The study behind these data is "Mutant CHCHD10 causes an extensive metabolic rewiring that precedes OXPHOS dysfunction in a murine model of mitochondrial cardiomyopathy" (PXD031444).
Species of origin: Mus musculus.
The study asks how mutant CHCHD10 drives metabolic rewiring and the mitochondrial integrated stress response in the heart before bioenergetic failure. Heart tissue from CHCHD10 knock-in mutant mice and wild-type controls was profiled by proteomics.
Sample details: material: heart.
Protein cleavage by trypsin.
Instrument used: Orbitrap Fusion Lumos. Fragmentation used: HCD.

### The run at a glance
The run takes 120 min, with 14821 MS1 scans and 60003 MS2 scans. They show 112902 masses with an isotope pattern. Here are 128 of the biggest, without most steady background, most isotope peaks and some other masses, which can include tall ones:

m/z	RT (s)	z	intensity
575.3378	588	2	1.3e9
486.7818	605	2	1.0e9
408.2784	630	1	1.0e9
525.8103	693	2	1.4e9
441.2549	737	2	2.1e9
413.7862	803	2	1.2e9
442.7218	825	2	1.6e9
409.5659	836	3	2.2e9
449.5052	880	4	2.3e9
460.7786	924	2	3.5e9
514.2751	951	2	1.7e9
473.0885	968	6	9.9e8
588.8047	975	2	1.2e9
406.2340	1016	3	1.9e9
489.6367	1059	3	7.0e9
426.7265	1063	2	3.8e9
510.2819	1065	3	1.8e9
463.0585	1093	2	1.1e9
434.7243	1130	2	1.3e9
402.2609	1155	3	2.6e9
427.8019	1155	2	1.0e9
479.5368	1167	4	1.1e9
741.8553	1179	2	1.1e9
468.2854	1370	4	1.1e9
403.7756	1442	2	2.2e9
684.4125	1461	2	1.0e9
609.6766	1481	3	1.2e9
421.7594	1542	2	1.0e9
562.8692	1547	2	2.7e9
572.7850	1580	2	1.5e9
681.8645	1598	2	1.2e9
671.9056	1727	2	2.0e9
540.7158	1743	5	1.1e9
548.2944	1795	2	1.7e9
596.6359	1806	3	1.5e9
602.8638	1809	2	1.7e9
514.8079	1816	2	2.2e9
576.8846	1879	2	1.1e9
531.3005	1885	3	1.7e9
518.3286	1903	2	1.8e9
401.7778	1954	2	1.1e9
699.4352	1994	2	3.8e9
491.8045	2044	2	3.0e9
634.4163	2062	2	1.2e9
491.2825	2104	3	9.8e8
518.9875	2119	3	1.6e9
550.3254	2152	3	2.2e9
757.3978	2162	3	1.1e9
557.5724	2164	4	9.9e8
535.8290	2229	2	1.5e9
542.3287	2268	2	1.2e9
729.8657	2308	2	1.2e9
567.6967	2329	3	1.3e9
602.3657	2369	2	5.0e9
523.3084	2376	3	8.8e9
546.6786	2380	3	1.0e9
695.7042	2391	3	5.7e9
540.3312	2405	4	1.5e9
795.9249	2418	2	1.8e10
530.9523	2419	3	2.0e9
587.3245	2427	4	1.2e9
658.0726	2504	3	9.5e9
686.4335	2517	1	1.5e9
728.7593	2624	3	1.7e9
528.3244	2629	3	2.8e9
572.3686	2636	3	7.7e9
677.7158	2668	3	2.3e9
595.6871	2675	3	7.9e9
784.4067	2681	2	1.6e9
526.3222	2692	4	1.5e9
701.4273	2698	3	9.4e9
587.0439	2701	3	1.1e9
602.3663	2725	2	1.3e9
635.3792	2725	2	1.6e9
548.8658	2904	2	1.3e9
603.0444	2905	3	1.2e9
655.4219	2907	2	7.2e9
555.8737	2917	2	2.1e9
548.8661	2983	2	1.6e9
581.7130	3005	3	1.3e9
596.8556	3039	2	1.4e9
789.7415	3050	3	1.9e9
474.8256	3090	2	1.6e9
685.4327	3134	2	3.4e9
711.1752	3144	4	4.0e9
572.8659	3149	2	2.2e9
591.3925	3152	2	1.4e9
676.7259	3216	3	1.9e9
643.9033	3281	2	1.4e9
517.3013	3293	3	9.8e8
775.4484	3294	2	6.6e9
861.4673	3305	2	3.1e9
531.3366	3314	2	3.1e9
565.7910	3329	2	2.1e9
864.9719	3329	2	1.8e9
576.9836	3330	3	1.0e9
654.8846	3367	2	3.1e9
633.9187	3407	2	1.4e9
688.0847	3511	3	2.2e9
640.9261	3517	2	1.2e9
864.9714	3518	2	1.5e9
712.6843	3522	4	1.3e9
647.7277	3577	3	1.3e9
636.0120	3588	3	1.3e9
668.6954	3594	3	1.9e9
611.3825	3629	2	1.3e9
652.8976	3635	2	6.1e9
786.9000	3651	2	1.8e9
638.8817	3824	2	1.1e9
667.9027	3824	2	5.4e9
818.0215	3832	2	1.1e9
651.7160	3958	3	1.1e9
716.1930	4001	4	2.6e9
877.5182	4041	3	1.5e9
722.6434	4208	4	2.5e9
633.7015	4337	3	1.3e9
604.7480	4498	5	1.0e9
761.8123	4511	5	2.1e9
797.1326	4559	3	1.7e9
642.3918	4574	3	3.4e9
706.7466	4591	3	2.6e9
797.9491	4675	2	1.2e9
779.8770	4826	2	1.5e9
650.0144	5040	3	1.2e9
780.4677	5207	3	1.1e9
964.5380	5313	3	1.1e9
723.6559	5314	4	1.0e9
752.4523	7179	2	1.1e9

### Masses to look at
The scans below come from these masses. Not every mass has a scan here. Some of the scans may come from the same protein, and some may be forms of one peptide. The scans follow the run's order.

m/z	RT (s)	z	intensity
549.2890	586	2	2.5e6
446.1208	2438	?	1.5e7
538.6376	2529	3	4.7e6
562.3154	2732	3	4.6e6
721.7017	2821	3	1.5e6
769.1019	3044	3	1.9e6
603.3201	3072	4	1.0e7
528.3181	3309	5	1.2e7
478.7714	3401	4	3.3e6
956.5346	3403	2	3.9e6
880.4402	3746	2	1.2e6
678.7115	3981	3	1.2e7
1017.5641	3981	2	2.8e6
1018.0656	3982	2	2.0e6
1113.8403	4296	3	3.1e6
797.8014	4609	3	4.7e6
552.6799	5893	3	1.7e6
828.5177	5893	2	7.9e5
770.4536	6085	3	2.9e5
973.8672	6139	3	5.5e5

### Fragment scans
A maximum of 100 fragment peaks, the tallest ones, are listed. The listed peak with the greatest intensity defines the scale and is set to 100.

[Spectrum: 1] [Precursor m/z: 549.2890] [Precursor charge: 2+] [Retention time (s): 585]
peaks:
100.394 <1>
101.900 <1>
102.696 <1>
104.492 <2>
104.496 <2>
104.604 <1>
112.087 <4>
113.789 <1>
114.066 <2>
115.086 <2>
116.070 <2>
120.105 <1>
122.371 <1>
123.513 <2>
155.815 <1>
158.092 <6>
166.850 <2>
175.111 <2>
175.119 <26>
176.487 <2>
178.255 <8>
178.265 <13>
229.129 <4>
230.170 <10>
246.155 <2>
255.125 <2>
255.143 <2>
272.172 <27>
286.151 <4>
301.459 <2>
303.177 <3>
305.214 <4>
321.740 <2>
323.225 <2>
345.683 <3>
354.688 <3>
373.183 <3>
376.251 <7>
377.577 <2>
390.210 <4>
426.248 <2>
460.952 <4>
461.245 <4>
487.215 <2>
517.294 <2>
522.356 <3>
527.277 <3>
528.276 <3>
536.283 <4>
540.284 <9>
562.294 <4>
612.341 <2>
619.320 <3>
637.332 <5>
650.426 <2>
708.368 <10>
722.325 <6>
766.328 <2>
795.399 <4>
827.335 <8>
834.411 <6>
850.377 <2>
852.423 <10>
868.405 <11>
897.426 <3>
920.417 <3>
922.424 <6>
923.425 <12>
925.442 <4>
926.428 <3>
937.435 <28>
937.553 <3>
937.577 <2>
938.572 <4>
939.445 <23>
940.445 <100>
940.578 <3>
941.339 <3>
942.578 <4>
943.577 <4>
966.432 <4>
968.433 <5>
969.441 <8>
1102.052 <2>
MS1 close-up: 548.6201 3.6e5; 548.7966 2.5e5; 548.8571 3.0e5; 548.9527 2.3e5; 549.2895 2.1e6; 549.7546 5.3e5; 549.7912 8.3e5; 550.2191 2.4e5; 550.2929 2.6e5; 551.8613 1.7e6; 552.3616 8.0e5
Top hit: (tmtpro)-AC(cam)TASGAR
Probability correct: 0.99
Labelled peaks: 175.119 is y1, 246.155 is y2, 303.177 is y3, 390.210 is y4, 461.245 is y5, 562.294 is y6, 722.325 is y7, 376.251 is b1, 536.283 is b2, 637.332 is b3, 708.368 is b4, 795.399 is b5, 852.423 is b6, 158.092 is y1-17, 229.129 is y2-17, 286.151 is y3-17, 373.183 is y4-17, 619.320 is b3-18, 834.411 is b6-18, 540.284 is precursor-18^2, 112.087 is imm(R-17), 305.214 is cleaved tag

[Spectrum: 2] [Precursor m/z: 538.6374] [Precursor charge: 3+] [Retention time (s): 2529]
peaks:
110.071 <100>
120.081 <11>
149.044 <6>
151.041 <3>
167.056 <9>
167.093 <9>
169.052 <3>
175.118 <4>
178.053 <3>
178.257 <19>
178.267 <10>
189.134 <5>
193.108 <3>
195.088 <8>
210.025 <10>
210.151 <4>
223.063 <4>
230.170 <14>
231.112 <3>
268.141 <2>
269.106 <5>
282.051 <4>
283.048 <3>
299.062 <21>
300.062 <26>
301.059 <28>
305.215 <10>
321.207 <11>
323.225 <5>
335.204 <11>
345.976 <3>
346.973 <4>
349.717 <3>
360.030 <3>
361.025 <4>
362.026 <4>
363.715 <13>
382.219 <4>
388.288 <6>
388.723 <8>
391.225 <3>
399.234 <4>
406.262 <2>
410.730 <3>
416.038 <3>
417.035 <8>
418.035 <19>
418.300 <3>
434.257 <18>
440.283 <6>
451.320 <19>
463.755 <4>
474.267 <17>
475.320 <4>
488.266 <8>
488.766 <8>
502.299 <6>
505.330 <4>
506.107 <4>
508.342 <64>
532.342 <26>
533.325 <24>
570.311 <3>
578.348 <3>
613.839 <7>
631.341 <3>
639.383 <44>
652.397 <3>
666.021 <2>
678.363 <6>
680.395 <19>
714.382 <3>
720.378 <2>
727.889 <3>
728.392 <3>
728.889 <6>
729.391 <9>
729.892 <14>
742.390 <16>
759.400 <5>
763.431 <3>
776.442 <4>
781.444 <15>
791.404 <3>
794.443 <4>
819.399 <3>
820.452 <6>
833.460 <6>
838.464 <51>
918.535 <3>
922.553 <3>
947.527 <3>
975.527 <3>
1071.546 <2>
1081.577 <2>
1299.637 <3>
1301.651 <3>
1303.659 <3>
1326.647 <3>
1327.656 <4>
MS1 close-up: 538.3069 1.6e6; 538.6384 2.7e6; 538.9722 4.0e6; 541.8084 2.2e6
Top hit: (tmtpro)-EVFTGHMGK(tmtpro)
Probability correct: 0.99
Labelled peaks: 451.320 is y1, 508.342 is y2, 639.383 is y3, 776.442 is y4, 388.723 is y4^2, 833.460 is y5, 1081.577 is y7, 434.257 is b1, 533.325 is b2, 680.395 is b3, 781.444 is b4, 838.464 is b5, 975.527 is b6, 488.266 is b6^2, 763.431 is b4-18, 820.452 is b5-18, 406.262 is a1, 505.330 is a2, 652.397 is a3, 947.527 is a6, 167.093 is int GH-28, 195.088 is int GH, 269.106 is int HM, 110.071 is imm(H), 120.081 is imm(F), 305.215 is cleaved tag, 488.766 is b6^2+i

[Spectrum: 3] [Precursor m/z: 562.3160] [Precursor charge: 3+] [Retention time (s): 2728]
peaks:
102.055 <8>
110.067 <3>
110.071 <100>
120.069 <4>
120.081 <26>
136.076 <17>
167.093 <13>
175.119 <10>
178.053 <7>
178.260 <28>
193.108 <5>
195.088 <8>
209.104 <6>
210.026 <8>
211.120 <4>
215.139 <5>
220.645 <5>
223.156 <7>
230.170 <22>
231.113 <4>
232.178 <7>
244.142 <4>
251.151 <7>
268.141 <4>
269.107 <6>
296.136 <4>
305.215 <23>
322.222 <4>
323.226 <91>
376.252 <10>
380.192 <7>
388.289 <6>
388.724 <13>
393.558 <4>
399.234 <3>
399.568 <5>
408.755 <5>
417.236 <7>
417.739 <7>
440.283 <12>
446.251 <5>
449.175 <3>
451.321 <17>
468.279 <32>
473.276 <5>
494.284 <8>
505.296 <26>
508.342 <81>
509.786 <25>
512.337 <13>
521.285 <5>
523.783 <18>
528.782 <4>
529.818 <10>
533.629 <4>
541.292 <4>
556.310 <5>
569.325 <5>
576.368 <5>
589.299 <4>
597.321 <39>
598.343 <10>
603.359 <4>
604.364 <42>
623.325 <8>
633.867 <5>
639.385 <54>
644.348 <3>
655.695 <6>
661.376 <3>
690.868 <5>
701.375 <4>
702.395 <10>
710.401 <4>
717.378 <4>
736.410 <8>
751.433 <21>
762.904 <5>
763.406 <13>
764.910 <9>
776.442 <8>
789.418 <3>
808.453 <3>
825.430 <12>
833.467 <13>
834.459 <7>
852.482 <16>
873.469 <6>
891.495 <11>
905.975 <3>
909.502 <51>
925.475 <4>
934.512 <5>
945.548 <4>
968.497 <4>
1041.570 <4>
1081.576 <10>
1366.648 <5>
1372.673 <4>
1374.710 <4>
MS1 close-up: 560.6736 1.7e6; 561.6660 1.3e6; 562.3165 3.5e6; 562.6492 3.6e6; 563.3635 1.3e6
Against scan 2, the neutral mass is about 71.04 Da heavier. Recurring here: that scan's y1, y2, y3, y4, y4^2, y5 and y7. Moved by the same mass: that scan's b1 to 505.296 (b2 here), b2 to 604.364 (b3 here), b3 to 751.433 (b4 here), b4 to 852.482 (b5 here), b5 to 909.502 (b6 here).
Top hit: (tmtpro)-AEVFTGHMGK(tmtpro)
Probability correct: 0.99
Labelled peaks: 451.321 is y1, 508.342 is y2, 639.385 is y3, 776.442 is y4, 388.724 is y4^2, 833.467 is y5, 417.236 is y5^2, 934.512 is y6, 1081.576 is y7, 541.292 is y7^2, 376.252 is b1, 505.296 is b2, 604.364 is b3, 751.433 is b4, 852.482 is b5, 909.502 is b6, 523.783 is b7^2, 589.299 is b8^2, 891.495 is b6-18, 576.368 is a3, 556.310 is precursor-18^3, 167.093 is int GH-28, 195.088 is int GH, 269.107 is int HM, 296.136 is int TGH, 102.055 is imm(E), 110.071 is imm(H), 120.081 is imm(F), 305.215 is cleaved tag, 417.739 is y5^2+i

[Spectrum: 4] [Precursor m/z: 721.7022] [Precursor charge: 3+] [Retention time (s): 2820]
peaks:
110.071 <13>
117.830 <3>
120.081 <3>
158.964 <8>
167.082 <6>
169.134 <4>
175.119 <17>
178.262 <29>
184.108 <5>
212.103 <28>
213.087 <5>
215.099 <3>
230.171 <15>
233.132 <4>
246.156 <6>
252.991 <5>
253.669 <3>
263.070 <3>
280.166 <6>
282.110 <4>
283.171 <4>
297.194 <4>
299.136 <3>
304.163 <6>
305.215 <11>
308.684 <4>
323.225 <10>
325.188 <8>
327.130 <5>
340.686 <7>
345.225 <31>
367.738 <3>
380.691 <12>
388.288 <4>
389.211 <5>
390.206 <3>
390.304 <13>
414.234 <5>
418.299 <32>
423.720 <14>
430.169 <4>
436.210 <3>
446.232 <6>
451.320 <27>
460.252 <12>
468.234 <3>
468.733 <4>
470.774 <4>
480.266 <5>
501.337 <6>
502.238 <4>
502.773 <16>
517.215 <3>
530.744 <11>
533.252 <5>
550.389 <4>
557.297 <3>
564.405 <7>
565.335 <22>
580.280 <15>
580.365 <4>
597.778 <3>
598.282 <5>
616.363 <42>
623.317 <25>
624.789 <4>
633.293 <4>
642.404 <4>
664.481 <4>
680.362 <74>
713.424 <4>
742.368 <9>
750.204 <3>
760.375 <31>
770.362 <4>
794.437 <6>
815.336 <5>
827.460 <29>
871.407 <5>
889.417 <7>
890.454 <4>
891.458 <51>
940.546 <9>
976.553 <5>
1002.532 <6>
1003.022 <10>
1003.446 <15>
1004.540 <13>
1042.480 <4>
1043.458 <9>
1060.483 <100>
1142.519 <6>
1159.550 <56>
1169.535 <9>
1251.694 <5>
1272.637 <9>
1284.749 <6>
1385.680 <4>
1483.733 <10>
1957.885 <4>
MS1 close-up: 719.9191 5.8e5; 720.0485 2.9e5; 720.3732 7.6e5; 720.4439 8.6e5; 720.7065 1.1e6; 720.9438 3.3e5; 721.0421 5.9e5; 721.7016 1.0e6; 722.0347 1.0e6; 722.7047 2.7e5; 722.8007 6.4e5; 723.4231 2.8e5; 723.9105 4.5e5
Top hit: (tmtpro)-IM(ox)DPNIVGNEHYDVAR
Probability correct: 0.99
Labelled peaks: 175.119 is y1, 246.156 is y2, 345.225 is y3, 460.252 is y4, 623.317 is y5, 760.375 is y6, 380.691 is y6^2, 889.417 is y7, 502.238 is y8^2, 1060.483 is y9, 530.744 is y9^2, 1159.550 is y10, 580.280 is y10^2, 1272.637 is y11, 1483.733 is y13, 742.368 is y13^2, 418.299 is b1, 565.335 is b2, 680.362 is b3, 891.458 is b5, 1004.540 is b6, 871.407 is y7-18, 436.210 is y7-18^2, 1042.480 is y9-18, 1043.458 is y9-17, 1142.519 is y10-17, 501.337 is b2-64, 616.363 is b3-64, 827.460 is b5-64, 940.546 is b6-64, 390.304 is a1, 976.553 is a6, 184.108 is int PN-28, 212.103 is int PN, 213.087 is int DP, 263.070 is int M(ox)D, 325.188 is int PNI, 327.130 is int DPN, 110.071 is imm(H), 305.215 is cleaved tag

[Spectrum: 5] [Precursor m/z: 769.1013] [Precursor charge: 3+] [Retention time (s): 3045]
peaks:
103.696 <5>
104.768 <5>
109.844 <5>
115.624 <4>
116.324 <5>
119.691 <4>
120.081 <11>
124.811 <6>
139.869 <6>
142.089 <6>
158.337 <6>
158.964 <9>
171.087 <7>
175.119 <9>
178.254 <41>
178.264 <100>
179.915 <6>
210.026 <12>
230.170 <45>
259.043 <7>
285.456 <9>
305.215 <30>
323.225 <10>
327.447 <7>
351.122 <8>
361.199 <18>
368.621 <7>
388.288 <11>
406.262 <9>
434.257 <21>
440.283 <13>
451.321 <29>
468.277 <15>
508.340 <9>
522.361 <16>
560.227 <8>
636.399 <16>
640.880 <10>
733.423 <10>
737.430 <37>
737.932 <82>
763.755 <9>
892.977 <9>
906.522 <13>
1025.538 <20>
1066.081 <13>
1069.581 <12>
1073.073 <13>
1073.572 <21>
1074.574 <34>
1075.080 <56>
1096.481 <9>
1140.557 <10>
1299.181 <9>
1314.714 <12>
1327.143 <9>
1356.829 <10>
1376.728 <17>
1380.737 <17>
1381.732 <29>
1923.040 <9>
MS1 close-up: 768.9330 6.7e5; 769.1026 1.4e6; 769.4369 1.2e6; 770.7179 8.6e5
Top hit: (tmtpro)-EWLK(tmtpro)DTC(cam)GANAK(tmtpro)
Probability correct: 0.90
Labelled peaks: 451.321 is y1, 522.361 is y2, 636.399 is y3, 1025.538 is y7, 1140.557 is y8, 434.257 is b1, 733.423 is b3, 640.880 is b5^2, 406.262 is a1, 305.215 is cleaved tag

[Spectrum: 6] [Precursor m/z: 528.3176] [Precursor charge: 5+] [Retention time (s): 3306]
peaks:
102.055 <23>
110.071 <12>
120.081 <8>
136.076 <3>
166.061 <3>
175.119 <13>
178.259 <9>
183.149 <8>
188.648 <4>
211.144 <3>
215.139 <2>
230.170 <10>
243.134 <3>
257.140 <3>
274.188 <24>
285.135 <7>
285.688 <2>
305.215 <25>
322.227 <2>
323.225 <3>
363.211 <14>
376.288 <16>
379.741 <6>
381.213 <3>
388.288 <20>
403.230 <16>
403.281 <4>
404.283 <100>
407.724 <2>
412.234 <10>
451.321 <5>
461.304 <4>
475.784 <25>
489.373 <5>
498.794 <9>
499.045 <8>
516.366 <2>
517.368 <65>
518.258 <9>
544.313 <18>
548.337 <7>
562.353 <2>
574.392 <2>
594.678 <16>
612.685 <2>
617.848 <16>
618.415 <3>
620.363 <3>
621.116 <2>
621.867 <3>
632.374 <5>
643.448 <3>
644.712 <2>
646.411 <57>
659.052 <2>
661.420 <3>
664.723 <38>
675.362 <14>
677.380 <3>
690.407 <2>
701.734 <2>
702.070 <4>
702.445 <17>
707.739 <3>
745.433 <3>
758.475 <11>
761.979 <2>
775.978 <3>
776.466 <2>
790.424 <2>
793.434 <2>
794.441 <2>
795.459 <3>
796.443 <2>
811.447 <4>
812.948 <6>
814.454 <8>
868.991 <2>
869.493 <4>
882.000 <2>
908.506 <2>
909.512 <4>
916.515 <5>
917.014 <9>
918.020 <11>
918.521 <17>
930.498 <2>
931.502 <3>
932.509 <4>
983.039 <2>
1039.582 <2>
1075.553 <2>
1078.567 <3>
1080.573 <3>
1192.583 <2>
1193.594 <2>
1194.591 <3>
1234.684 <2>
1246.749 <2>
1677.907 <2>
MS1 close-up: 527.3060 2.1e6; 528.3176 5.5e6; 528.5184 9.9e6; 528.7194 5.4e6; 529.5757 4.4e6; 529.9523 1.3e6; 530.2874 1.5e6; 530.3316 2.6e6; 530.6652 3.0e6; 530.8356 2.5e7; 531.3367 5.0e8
Top hit: (tmtpro)-VIEPLK(tmtpro)DFHK(tmtpro)DEVR
Probability correct: 0.99
Labelled peaks: 175.119 is y1, 274.188 is y2, 403.230 is y3, 518.258 is y4, 475.784 is y5^2, 544.313 is y6^2, 363.211 is y6^3, 1234.684 is y7, 617.848 is y7^2, 412.234 is y7^3, 675.362 is y8^2, 594.678 is y9^3, 632.374 is y10^3, 664.723 is y11^3, 707.739 is y12^3, 745.433 is y13^3, 404.283 is b1, 517.368 is b2, 646.411 is b3, 702.445 is b7^2, 775.978 is b8^2, 376.288 is a1, 489.373 is a2, 618.415 is a3, 183.149 is int PL-28, 211.144 is int PL, 215.139 is int IE-28, 243.134 is int IE, 257.140 is int FH-28, 285.135 is int FH, 548.337 is int K(tmtpro)D, 643.448 is int PLK(tmtpro), 661.420 is int LK(tmtpro)D, 677.380 is int K(tmtpro)DE, 758.475 is int PLK(tmtpro)D, 102.055 is imm(E), 110.071 is imm(H), 120.081 is imm(F), 305.215 is cleaved tag

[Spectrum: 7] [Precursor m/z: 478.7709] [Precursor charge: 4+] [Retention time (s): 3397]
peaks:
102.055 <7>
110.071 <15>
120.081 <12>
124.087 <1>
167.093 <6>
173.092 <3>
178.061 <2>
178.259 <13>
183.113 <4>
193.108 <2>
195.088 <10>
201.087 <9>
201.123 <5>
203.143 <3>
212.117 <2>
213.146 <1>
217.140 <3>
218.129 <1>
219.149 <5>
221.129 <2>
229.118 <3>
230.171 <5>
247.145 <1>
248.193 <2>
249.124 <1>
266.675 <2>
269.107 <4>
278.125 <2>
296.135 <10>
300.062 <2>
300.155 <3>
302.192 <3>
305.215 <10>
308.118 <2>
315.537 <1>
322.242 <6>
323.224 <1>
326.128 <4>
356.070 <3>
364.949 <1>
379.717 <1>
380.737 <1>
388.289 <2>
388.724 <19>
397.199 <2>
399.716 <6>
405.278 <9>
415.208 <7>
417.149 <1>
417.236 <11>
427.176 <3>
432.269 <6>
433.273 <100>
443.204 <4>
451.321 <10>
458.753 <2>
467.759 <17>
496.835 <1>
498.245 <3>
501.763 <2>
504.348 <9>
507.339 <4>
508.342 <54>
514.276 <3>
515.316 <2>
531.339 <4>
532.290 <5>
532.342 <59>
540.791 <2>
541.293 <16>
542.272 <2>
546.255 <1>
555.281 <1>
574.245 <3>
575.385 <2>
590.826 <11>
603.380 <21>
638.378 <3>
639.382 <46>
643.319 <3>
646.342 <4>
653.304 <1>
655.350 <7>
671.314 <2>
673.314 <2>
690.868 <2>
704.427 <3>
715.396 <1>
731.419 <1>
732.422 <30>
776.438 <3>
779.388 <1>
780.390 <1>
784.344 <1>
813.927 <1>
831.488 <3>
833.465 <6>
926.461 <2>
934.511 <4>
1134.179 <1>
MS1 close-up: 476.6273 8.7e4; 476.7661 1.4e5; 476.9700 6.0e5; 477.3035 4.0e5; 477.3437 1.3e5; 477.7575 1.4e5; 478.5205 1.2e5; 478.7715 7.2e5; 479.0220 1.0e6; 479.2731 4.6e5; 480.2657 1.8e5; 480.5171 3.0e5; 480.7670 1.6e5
Compared with scan 3, the neutral mass is about 227.13 Da heavier. Shared peaks include scan 3's y2, y3, y4, y4^2, y5, y5^2, y6 and y7^2. Shifted by that mass: that scan's b1 to 603.380 (b3 here), b2 to 732.422 (b4 here), b3 to 831.488 (b5 here).
Top hit: (tmtpro)-QVAEVFTGHMGK(tmtpro)
Probability correct: 0.99
Labelled peaks: 451.321 is y1, 508.342 is y2, 639.382 is y3, 776.438 is y4, 388.724 is y4^2, 833.465 is y5, 417.236 is y5^2, 934.511 is y6, 467.759 is y6^2, 541.293 is y7^2, 590.826 is y8^2, 655.350 is y9^2, 690.868 is y10^2, 433.273 is b1, 532.342 is b2, 603.380 is b3, 732.422 is b4, 831.488 is b5, 458.753 is y6-18^2, 532.290 is y7-18^2, 646.342 is y9-18^2, 515.316 is b2-17, 715.396 is b4-17, 405.278 is a1, 504.348 is a2, 575.385 is a3, 704.427 is a4, 167.093 is int GH-28, 173.092 is int AE-28, 195.088 is int GH, 201.087 is int AE, 201.123 is int EV-28, 219.149 is int VF-28, 221.129 is int FT-28, 229.118 is int EV, 247.145 is int VF, 249.124 is int FT, 269.107 is int HM, 278.125 is int TGH-18, 296.135 is int TGH, 300.155 is int VAE, 326.128 is int GHM, 427.176 is int TGHM, 443.204 is int FTGH, 102.055 is imm(E), 110.071 is imm(H), 120.081 is imm(F), 305.215 is cleaved tag

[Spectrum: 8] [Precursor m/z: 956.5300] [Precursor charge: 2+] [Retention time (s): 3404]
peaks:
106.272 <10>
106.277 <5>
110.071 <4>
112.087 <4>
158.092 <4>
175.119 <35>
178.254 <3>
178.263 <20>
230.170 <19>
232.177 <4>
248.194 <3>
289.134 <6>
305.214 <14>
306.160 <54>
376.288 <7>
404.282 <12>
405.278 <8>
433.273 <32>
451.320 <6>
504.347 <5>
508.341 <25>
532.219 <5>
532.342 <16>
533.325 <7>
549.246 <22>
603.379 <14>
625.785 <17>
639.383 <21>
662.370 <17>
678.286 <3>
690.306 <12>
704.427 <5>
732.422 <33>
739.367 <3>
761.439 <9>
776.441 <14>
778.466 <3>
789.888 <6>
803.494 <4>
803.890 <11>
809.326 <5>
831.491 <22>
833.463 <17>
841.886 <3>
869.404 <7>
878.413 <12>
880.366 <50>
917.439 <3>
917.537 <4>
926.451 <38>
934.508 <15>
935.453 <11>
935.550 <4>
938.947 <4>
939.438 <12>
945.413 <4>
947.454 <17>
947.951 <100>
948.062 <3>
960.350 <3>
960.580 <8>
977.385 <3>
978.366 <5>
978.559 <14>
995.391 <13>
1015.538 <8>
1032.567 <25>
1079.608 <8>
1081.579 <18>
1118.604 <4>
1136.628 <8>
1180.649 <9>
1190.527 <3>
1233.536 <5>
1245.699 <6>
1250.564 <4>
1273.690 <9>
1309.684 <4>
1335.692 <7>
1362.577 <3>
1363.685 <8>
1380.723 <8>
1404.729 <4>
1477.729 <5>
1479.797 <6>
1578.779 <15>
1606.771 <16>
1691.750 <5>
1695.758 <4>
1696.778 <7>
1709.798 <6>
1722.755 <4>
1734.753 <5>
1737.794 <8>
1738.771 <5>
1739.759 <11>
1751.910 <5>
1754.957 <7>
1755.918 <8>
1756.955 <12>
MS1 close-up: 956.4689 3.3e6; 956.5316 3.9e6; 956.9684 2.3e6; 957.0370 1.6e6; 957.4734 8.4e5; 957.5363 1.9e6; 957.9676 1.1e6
Same neutral mass as scan 7, in a different charge state and at about the same time. Shared peaks include that scan's b4, b5, y1, y2, y3, y4, y5 and y6.
Top hit: (tmtpro)-QVAEVFTGHMGK(tmtpro)
Probability correct: 0.90
Labelled peaks: 451.320 is y1, 508.341 is y2, 639.383 is y3, 776.441 is y4, 833.463 is y5, 934.508 is y6, 1081.579 is y7, 1180.649 is y8, 1309.684 is y9, 1380.723 is y10, 1479.797 is y11, 433.273 is b1, 532.342 is b2, 603.379 is b3, 732.422 is b4, 831.491 is b5, 978.559 is b6, 1079.608 is b7, 1136.628 is b8, 1273.690 is b9, 1404.729 is b10, 405.278 is a1, 504.347 is a2, 704.427 is a4, 803.494 is a5, 1245.699 is a9, 110.071 is imm(H), 305.214 is cleaved tag

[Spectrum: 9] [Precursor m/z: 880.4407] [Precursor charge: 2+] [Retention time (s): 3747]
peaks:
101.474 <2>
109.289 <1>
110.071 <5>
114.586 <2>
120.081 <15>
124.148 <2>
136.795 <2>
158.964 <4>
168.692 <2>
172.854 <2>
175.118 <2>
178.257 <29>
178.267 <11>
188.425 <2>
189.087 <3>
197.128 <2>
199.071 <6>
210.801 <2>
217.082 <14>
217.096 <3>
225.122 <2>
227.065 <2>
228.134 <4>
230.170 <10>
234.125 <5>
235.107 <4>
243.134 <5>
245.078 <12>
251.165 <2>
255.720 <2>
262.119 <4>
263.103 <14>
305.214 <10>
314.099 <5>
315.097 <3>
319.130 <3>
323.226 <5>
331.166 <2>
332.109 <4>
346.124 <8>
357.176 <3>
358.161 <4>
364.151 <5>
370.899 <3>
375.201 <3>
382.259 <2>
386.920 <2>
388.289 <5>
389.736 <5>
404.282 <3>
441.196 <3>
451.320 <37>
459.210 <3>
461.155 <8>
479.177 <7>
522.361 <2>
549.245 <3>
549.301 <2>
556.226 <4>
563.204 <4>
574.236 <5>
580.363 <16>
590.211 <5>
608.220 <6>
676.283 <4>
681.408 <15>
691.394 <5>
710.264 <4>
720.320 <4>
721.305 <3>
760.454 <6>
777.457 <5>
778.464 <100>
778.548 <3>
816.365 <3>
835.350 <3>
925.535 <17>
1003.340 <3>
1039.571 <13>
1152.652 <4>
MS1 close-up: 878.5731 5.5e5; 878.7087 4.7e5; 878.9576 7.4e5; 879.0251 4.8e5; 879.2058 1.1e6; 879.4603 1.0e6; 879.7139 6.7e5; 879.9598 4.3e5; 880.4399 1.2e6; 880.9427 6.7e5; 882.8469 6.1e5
Top hit: FDTDELNFPTEK(tmtpro)
Probability correct: 0.99
Labelled peaks: 451.320 is y1, 580.363 is y2, 681.408 is y3, 778.464 is y4, 925.535 is y5, 1039.571 is y6, 1152.652 is y7, 263.103 is b2, 364.151 is b3, 479.177 is b4, 608.220 is b5, 721.305 is b6, 835.350 is b7, 760.454 is y4-18, 590.211 is b5-18, 235.107 is a2, 189.087 is int DT-28, 199.071 is int DT-18, 217.082 is int DT, 225.122 is int EL-18, 227.065 is int DE-18, 228.134 is int LN, 234.125 is int NF-28, 243.134 is int EL, 245.078 is int DE, 262.119 is int NF, 314.099 is int DTD-18, 332.109 is int DTD, 346.124 is int TDE, 357.176 is int ELN, 358.161 is int DEL, 375.201 is int LNF, 459.210 is int TDEL, 461.155 is int DTDE, 120.081 is imm(F), 305.214 is cleaved tag

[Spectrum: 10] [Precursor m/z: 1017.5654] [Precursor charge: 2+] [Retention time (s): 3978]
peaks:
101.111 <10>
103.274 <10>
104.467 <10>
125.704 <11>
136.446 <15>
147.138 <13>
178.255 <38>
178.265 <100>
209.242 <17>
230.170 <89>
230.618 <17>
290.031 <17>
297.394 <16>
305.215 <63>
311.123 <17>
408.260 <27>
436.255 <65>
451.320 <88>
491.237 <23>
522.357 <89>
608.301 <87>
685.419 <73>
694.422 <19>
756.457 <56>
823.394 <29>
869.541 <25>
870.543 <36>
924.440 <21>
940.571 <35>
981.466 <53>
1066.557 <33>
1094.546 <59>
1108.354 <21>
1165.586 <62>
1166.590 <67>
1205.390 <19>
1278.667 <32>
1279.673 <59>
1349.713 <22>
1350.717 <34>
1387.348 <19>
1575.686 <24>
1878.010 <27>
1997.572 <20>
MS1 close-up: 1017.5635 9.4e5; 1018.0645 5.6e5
Top hit: (tmtpro)-MGDTNTGLALAYAK(tmtpro)
Probability correct: 0.99
Labelled peaks: 451.320 is y1, 522.357 is y2, 685.419 is y3, 756.457 is y4, 869.541 is y5, 940.571 is y6, 436.255 is b1, 608.301 is b3, 823.394 is b5, 924.440 is b6, 981.466 is b7, 1094.546 is b8, 1165.586 is b9, 1278.667 is b10, 1349.713 is b11, 408.260 is a1, 1066.557 is a8, 305.215 is cleaved tag, 1166.590 is b9+i, 1350.717 is b11+i

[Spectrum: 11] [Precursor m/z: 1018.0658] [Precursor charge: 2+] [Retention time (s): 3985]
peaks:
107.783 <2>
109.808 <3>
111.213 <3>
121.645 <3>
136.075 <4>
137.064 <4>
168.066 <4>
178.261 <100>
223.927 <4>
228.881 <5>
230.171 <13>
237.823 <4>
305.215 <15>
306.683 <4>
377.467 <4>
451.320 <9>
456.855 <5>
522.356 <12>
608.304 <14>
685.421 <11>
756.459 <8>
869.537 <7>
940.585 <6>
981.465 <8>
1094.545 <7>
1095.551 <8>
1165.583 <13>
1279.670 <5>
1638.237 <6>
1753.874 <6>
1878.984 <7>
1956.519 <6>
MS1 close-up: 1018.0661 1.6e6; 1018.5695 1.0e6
Top hit: (tmtpro)-MGDTNTGLALAYAK(tmtpro) as its M+1 isotope
Probability correct: 0.99
Labelled peaks: 451.320 is y1, 522.356 is y2, 685.421 is y3, 756.459 is y4, 869.537 is y5, 940.585 is y6, 608.304 is b3, 981.465 is b7, 1094.545 is b8, 1165.583 is b9, 136.075 is imm(Y), 305.215 is cleaved tag, 1095.551 is b8+i

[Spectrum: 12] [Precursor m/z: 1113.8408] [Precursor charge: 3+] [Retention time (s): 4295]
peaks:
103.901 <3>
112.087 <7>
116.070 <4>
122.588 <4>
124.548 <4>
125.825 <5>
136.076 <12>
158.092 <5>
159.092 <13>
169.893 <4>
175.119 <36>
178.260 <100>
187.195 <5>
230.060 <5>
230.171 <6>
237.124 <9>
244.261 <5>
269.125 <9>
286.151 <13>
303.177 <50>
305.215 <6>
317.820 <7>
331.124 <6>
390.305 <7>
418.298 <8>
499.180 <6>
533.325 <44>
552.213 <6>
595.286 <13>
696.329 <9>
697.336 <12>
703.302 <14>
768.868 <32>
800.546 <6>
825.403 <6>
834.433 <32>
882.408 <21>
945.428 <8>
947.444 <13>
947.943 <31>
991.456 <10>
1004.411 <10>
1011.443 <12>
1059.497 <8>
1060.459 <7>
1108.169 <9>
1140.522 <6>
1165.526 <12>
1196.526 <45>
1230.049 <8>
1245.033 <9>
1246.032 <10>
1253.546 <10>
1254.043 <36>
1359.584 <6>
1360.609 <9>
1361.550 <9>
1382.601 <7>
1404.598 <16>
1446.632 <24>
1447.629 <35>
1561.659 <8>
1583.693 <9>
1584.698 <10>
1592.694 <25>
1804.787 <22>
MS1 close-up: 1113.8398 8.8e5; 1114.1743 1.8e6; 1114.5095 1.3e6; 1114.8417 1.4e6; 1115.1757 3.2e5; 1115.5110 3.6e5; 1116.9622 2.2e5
Top hit: (tmtpro)-LDWDDRTTNDLEDSYGQEWTYEQR
Probability correct: 0.99
Labelled peaks: 175.119 is y1, 303.177 is y2, 595.286 is y4, 696.329 is y5, 882.408 is y6, 1011.443 is y7, 1196.526 is y9, 1359.584 is y10, 1446.632 is y11, 1561.659 is y12, 1253.546 is y20^2, 418.298 is b1, 533.325 is b2, 834.433 is b4, 768.868 is b10^2, 825.403 is b11^2, 947.444 is b13^2, 158.092 is y1-17, 286.151 is y2-17, 1245.033 is y20-17^2, 390.305 is a1, 1108.169 is precursor-17^3, 331.124 is int TND, 112.087 is imm(R-17), 136.076 is imm(Y), 159.092 is imm(W), 305.215 is cleaved tag, 1447.629 is y11+i

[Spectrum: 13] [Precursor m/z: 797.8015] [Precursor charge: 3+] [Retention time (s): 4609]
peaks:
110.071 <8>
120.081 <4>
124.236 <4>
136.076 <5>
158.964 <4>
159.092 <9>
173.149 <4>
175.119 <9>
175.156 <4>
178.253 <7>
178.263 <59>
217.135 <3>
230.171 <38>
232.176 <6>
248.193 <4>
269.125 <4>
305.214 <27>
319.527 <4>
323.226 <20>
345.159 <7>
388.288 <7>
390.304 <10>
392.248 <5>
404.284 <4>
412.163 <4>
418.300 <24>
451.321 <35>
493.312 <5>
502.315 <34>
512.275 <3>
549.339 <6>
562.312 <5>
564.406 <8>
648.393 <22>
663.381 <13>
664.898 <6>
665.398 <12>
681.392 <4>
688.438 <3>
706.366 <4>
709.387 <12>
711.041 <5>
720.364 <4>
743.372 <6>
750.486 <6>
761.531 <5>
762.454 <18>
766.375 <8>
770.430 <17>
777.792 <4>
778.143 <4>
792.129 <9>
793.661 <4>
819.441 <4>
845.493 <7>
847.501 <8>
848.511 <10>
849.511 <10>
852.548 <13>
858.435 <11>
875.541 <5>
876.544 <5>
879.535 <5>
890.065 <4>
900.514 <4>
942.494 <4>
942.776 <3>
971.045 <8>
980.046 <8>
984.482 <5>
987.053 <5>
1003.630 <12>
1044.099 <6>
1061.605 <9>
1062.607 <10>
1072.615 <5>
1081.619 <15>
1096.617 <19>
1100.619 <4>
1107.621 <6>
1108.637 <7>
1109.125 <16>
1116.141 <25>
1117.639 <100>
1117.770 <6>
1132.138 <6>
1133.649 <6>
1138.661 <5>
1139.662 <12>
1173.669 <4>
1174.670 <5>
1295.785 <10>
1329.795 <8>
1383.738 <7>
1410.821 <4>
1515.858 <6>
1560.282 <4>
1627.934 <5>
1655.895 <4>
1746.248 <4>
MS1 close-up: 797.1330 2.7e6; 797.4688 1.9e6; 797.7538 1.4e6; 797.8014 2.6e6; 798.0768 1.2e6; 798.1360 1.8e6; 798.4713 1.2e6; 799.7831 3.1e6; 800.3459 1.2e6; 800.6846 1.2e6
Top hit: (tmtpro)-K(tmtpro)DEDLFREWLK(tmtpro)
Probability correct: 0.99
Labelled peaks: 451.321 is y1, 564.406 is y2, 750.486 is y3, 879.535 is y4, 1295.785 is y7, 648.393 is y7^2, 1410.821 is y8, 770.430 is y9^2, 852.548 is b2, 1096.617 is b4, 971.045 is b10^2, 792.129 is precursor-17^3, 120.081 is imm(F), 159.092 is imm(W), 305.214 is cleaved tag
Probably co-isolated: (tmtpro)-IMNVIGEPIDERGPIK(tmtpro), 3+, precursor 797.13. Ions: 549.339 is b2, 663.381 is b3, 762.454 is b4, 875.541 is b5, 1003.630 is y6, 1061.605 is b7, 1627.934 is y12

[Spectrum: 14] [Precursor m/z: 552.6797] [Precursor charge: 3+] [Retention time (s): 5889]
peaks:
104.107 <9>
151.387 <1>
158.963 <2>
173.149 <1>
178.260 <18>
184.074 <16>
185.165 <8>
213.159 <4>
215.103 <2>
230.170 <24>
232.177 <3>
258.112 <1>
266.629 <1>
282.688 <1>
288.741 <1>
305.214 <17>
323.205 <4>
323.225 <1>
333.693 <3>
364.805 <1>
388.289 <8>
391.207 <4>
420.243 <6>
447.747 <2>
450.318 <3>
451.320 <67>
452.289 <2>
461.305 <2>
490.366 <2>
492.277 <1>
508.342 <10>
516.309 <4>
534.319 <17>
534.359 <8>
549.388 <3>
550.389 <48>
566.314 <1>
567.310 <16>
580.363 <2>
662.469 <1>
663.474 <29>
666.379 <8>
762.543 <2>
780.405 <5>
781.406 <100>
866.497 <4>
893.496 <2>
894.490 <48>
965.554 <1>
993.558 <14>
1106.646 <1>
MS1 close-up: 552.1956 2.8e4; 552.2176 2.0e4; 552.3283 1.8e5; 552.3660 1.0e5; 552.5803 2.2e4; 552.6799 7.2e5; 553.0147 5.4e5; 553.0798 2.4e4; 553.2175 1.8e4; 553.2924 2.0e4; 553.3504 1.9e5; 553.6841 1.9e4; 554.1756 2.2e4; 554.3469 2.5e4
Top hit: (tmtpro)-DFVDLVLVK(tmtpro)
Probability correct: 0.99
Labelled peaks: 451.320 is y1, 550.389 is y2, 663.474 is y3, 762.543 is y4, 420.243 is b1, 567.310 is b2, 666.379 is b3, 781.406 is b4, 894.490 is b5, 993.558 is b6, 1106.646 is b7, 866.497 is a5, 185.165 is int LV-28, 213.159 is int LV, 215.103 is int VD, 305.214 is cleaved tag

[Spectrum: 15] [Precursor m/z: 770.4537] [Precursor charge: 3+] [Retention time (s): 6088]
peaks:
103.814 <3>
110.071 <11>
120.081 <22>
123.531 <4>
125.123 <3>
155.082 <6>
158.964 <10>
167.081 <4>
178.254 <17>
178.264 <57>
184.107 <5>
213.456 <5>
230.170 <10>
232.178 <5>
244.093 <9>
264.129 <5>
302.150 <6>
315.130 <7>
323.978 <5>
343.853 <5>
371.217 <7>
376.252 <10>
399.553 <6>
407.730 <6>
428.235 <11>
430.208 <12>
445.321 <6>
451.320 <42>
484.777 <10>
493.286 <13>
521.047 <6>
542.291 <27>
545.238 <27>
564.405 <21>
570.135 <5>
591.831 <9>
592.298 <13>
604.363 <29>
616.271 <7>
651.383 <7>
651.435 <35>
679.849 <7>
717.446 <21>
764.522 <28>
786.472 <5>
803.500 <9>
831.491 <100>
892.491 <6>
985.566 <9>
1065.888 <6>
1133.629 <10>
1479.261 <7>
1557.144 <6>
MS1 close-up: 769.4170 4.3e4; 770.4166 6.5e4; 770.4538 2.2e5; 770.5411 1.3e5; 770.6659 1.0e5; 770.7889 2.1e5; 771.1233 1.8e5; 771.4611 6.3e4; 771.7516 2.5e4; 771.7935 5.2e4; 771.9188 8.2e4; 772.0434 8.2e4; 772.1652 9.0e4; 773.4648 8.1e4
Top hit: (tmtpro)-ALDLNPGFQDAVLSLK(tmtpro)
Probability correct: 0.99
Labelled peaks: 451.320 is y1, 564.405 is y2, 651.435 is y3, 764.522 is y4, 376.252 is b1, 604.363 is b3, 717.446 is b4, 831.491 is b5, 985.566 is b7, 803.500 is a5, 155.082 is int PG, 244.093 is int QD, 302.150 is int PGF, 315.130 is int QDA, 430.208 is int PGFQ, 545.238 is int PGFQD, 616.271 is int PGFQDA, 120.081 is imm(F)

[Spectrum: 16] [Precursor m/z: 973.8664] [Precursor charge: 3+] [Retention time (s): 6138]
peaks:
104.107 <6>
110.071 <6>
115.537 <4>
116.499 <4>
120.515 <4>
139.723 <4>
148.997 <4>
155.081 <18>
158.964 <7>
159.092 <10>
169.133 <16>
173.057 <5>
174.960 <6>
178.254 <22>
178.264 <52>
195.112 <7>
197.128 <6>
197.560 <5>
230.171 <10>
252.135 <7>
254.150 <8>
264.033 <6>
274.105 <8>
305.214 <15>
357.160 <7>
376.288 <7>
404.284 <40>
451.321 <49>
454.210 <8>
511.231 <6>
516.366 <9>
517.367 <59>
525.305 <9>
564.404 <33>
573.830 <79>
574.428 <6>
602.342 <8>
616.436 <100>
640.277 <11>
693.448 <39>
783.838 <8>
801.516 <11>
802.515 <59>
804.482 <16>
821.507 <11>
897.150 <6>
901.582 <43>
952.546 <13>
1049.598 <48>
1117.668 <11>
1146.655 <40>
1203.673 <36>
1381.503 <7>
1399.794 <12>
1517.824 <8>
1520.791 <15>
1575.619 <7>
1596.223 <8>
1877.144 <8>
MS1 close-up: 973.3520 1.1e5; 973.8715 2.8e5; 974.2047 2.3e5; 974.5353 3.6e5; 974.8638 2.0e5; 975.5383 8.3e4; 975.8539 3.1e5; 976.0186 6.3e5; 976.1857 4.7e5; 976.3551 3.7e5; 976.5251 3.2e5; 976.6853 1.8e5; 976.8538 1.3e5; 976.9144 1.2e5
Top hit: (tmtpro)-VLVWVTDGGSSDPVGPPMQELK(tmtpro)
Probability correct: 0.99
Labelled peaks: 451.321 is y1, 564.404 is y2, 693.448 is y3, 821.507 is y4, 952.546 is y5, 1049.598 is y6, 525.305 is y6^2, 1146.655 is y7, 573.830 is y7^2, 1203.673 is y8, 602.342 is y8^2, 1399.794 is y10, 404.284 is b1, 517.367 is b2, 616.436 is b3, 802.515 is b4, 901.582 is b5, 1117.668 is b7, 1520.791 is b12, 804.482 is y4-17, 376.288 is a1, 155.081 is int GP, 169.133 is int PV-28, 173.057 is int DG, 195.112 is int PP, 197.128 is int PV, 252.135 is int GPP, 254.150 is int PVG, 274.105 is int TDG, 357.160 is int PMQ, 454.210 is int PPMQ, 159.092 is imm(W), 305.214 is cleaved tag

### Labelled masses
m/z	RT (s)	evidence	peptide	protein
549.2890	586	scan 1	(tmtpro)-AC(cam)TASGAR	Vwa1
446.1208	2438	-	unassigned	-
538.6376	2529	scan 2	(tmtpro)-EVFTGHMGK(tmtpro)	Atp5f1b
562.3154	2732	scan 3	(tmtpro)-AEVFTGHMGK(tmtpro)	Atp5f1b
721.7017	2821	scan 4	(tmtpro)-IM(ox)DPNIVGNEHYDVAR	Atp5f1b
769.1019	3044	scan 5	(tmtpro)-EWLK(tmtpro)DTC(cam)GANAK(tmtpro)	Banf1
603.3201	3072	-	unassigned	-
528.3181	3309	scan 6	(tmtpro)-VIEPLK(tmtpro)DFHK(tmtpro)DEVR	Gmps
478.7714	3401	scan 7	(tmtpro)-QVAEVFTGHMGK(tmtpro)	Atp5f1b
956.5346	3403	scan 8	(tmtpro)-QVAEVFTGHMGK(tmtpro)	Atp5f1b
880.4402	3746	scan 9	FDTDELNFPTEK(tmtpro)	Atp1a2
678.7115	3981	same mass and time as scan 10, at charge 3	(tmtpro)-MGDTNTGLALAYAK(tmtpro)	Vwa1
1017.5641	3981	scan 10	(tmtpro)-MGDTNTGLALAYAK(tmtpro)	Vwa1
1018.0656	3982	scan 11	(tmtpro)-MGDTNTGLALAYAK(tmtpro) as its M+1 isotope	Vwa1
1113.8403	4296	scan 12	(tmtpro)-LDWDDRTTNDLEDSYGQEWTYEQR	Atp1a2
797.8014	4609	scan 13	(tmtpro)-K(tmtpro)DEDLFREWLK(tmtpro)	Banf1
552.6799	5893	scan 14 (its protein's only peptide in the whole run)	(tmtpro)-DFVDLVLVK(tmtpro)	Stard5 (rests on one peptide)
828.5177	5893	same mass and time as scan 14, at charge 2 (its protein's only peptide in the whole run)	(tmtpro)-DFVDLVLVK(tmtpro)	Stard5 (rests on one peptide)
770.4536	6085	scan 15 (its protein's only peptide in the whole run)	(tmtpro)-ALDLNPGFQDAVLSLK(tmtpro)	Ttc32 (rests on one peptide)
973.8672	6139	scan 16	(tmtpro)-VLVWVTDGGSSDPVGPPMQELK(tmtpro)	Vwa1

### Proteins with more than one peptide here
- Scans 1, 10, 11 and 16: 3 peptides of von Willebrand factor A domain-containing protein 1 (Vwa1, Q8R2Z5). These scans cover residues 108-121, 138-159 and 392-399 of its 415 residues.
- Scans 2, 3, 4, 7 and 8: 4 peptides of ATP synthase F(1) complex catalytic subunit beta, mitochondrial (Atp5f1b, P56480). These scans cover residues 407-422 and 469-480 of its 529 residues.
- Scans 5 and 13: 2 peptides of Barrier-to-autointegration factor (Banf1, O54962). These scans cover residues 54-72 of its 89 residues.
- Scans 9 and 12: 2 peptides of Sodium/potassium-transporting ATPase subunit alpha-2 (Atp1a2, Q6PIE5). These scans cover residues 568-579 and 885-908 of its 1020 residues.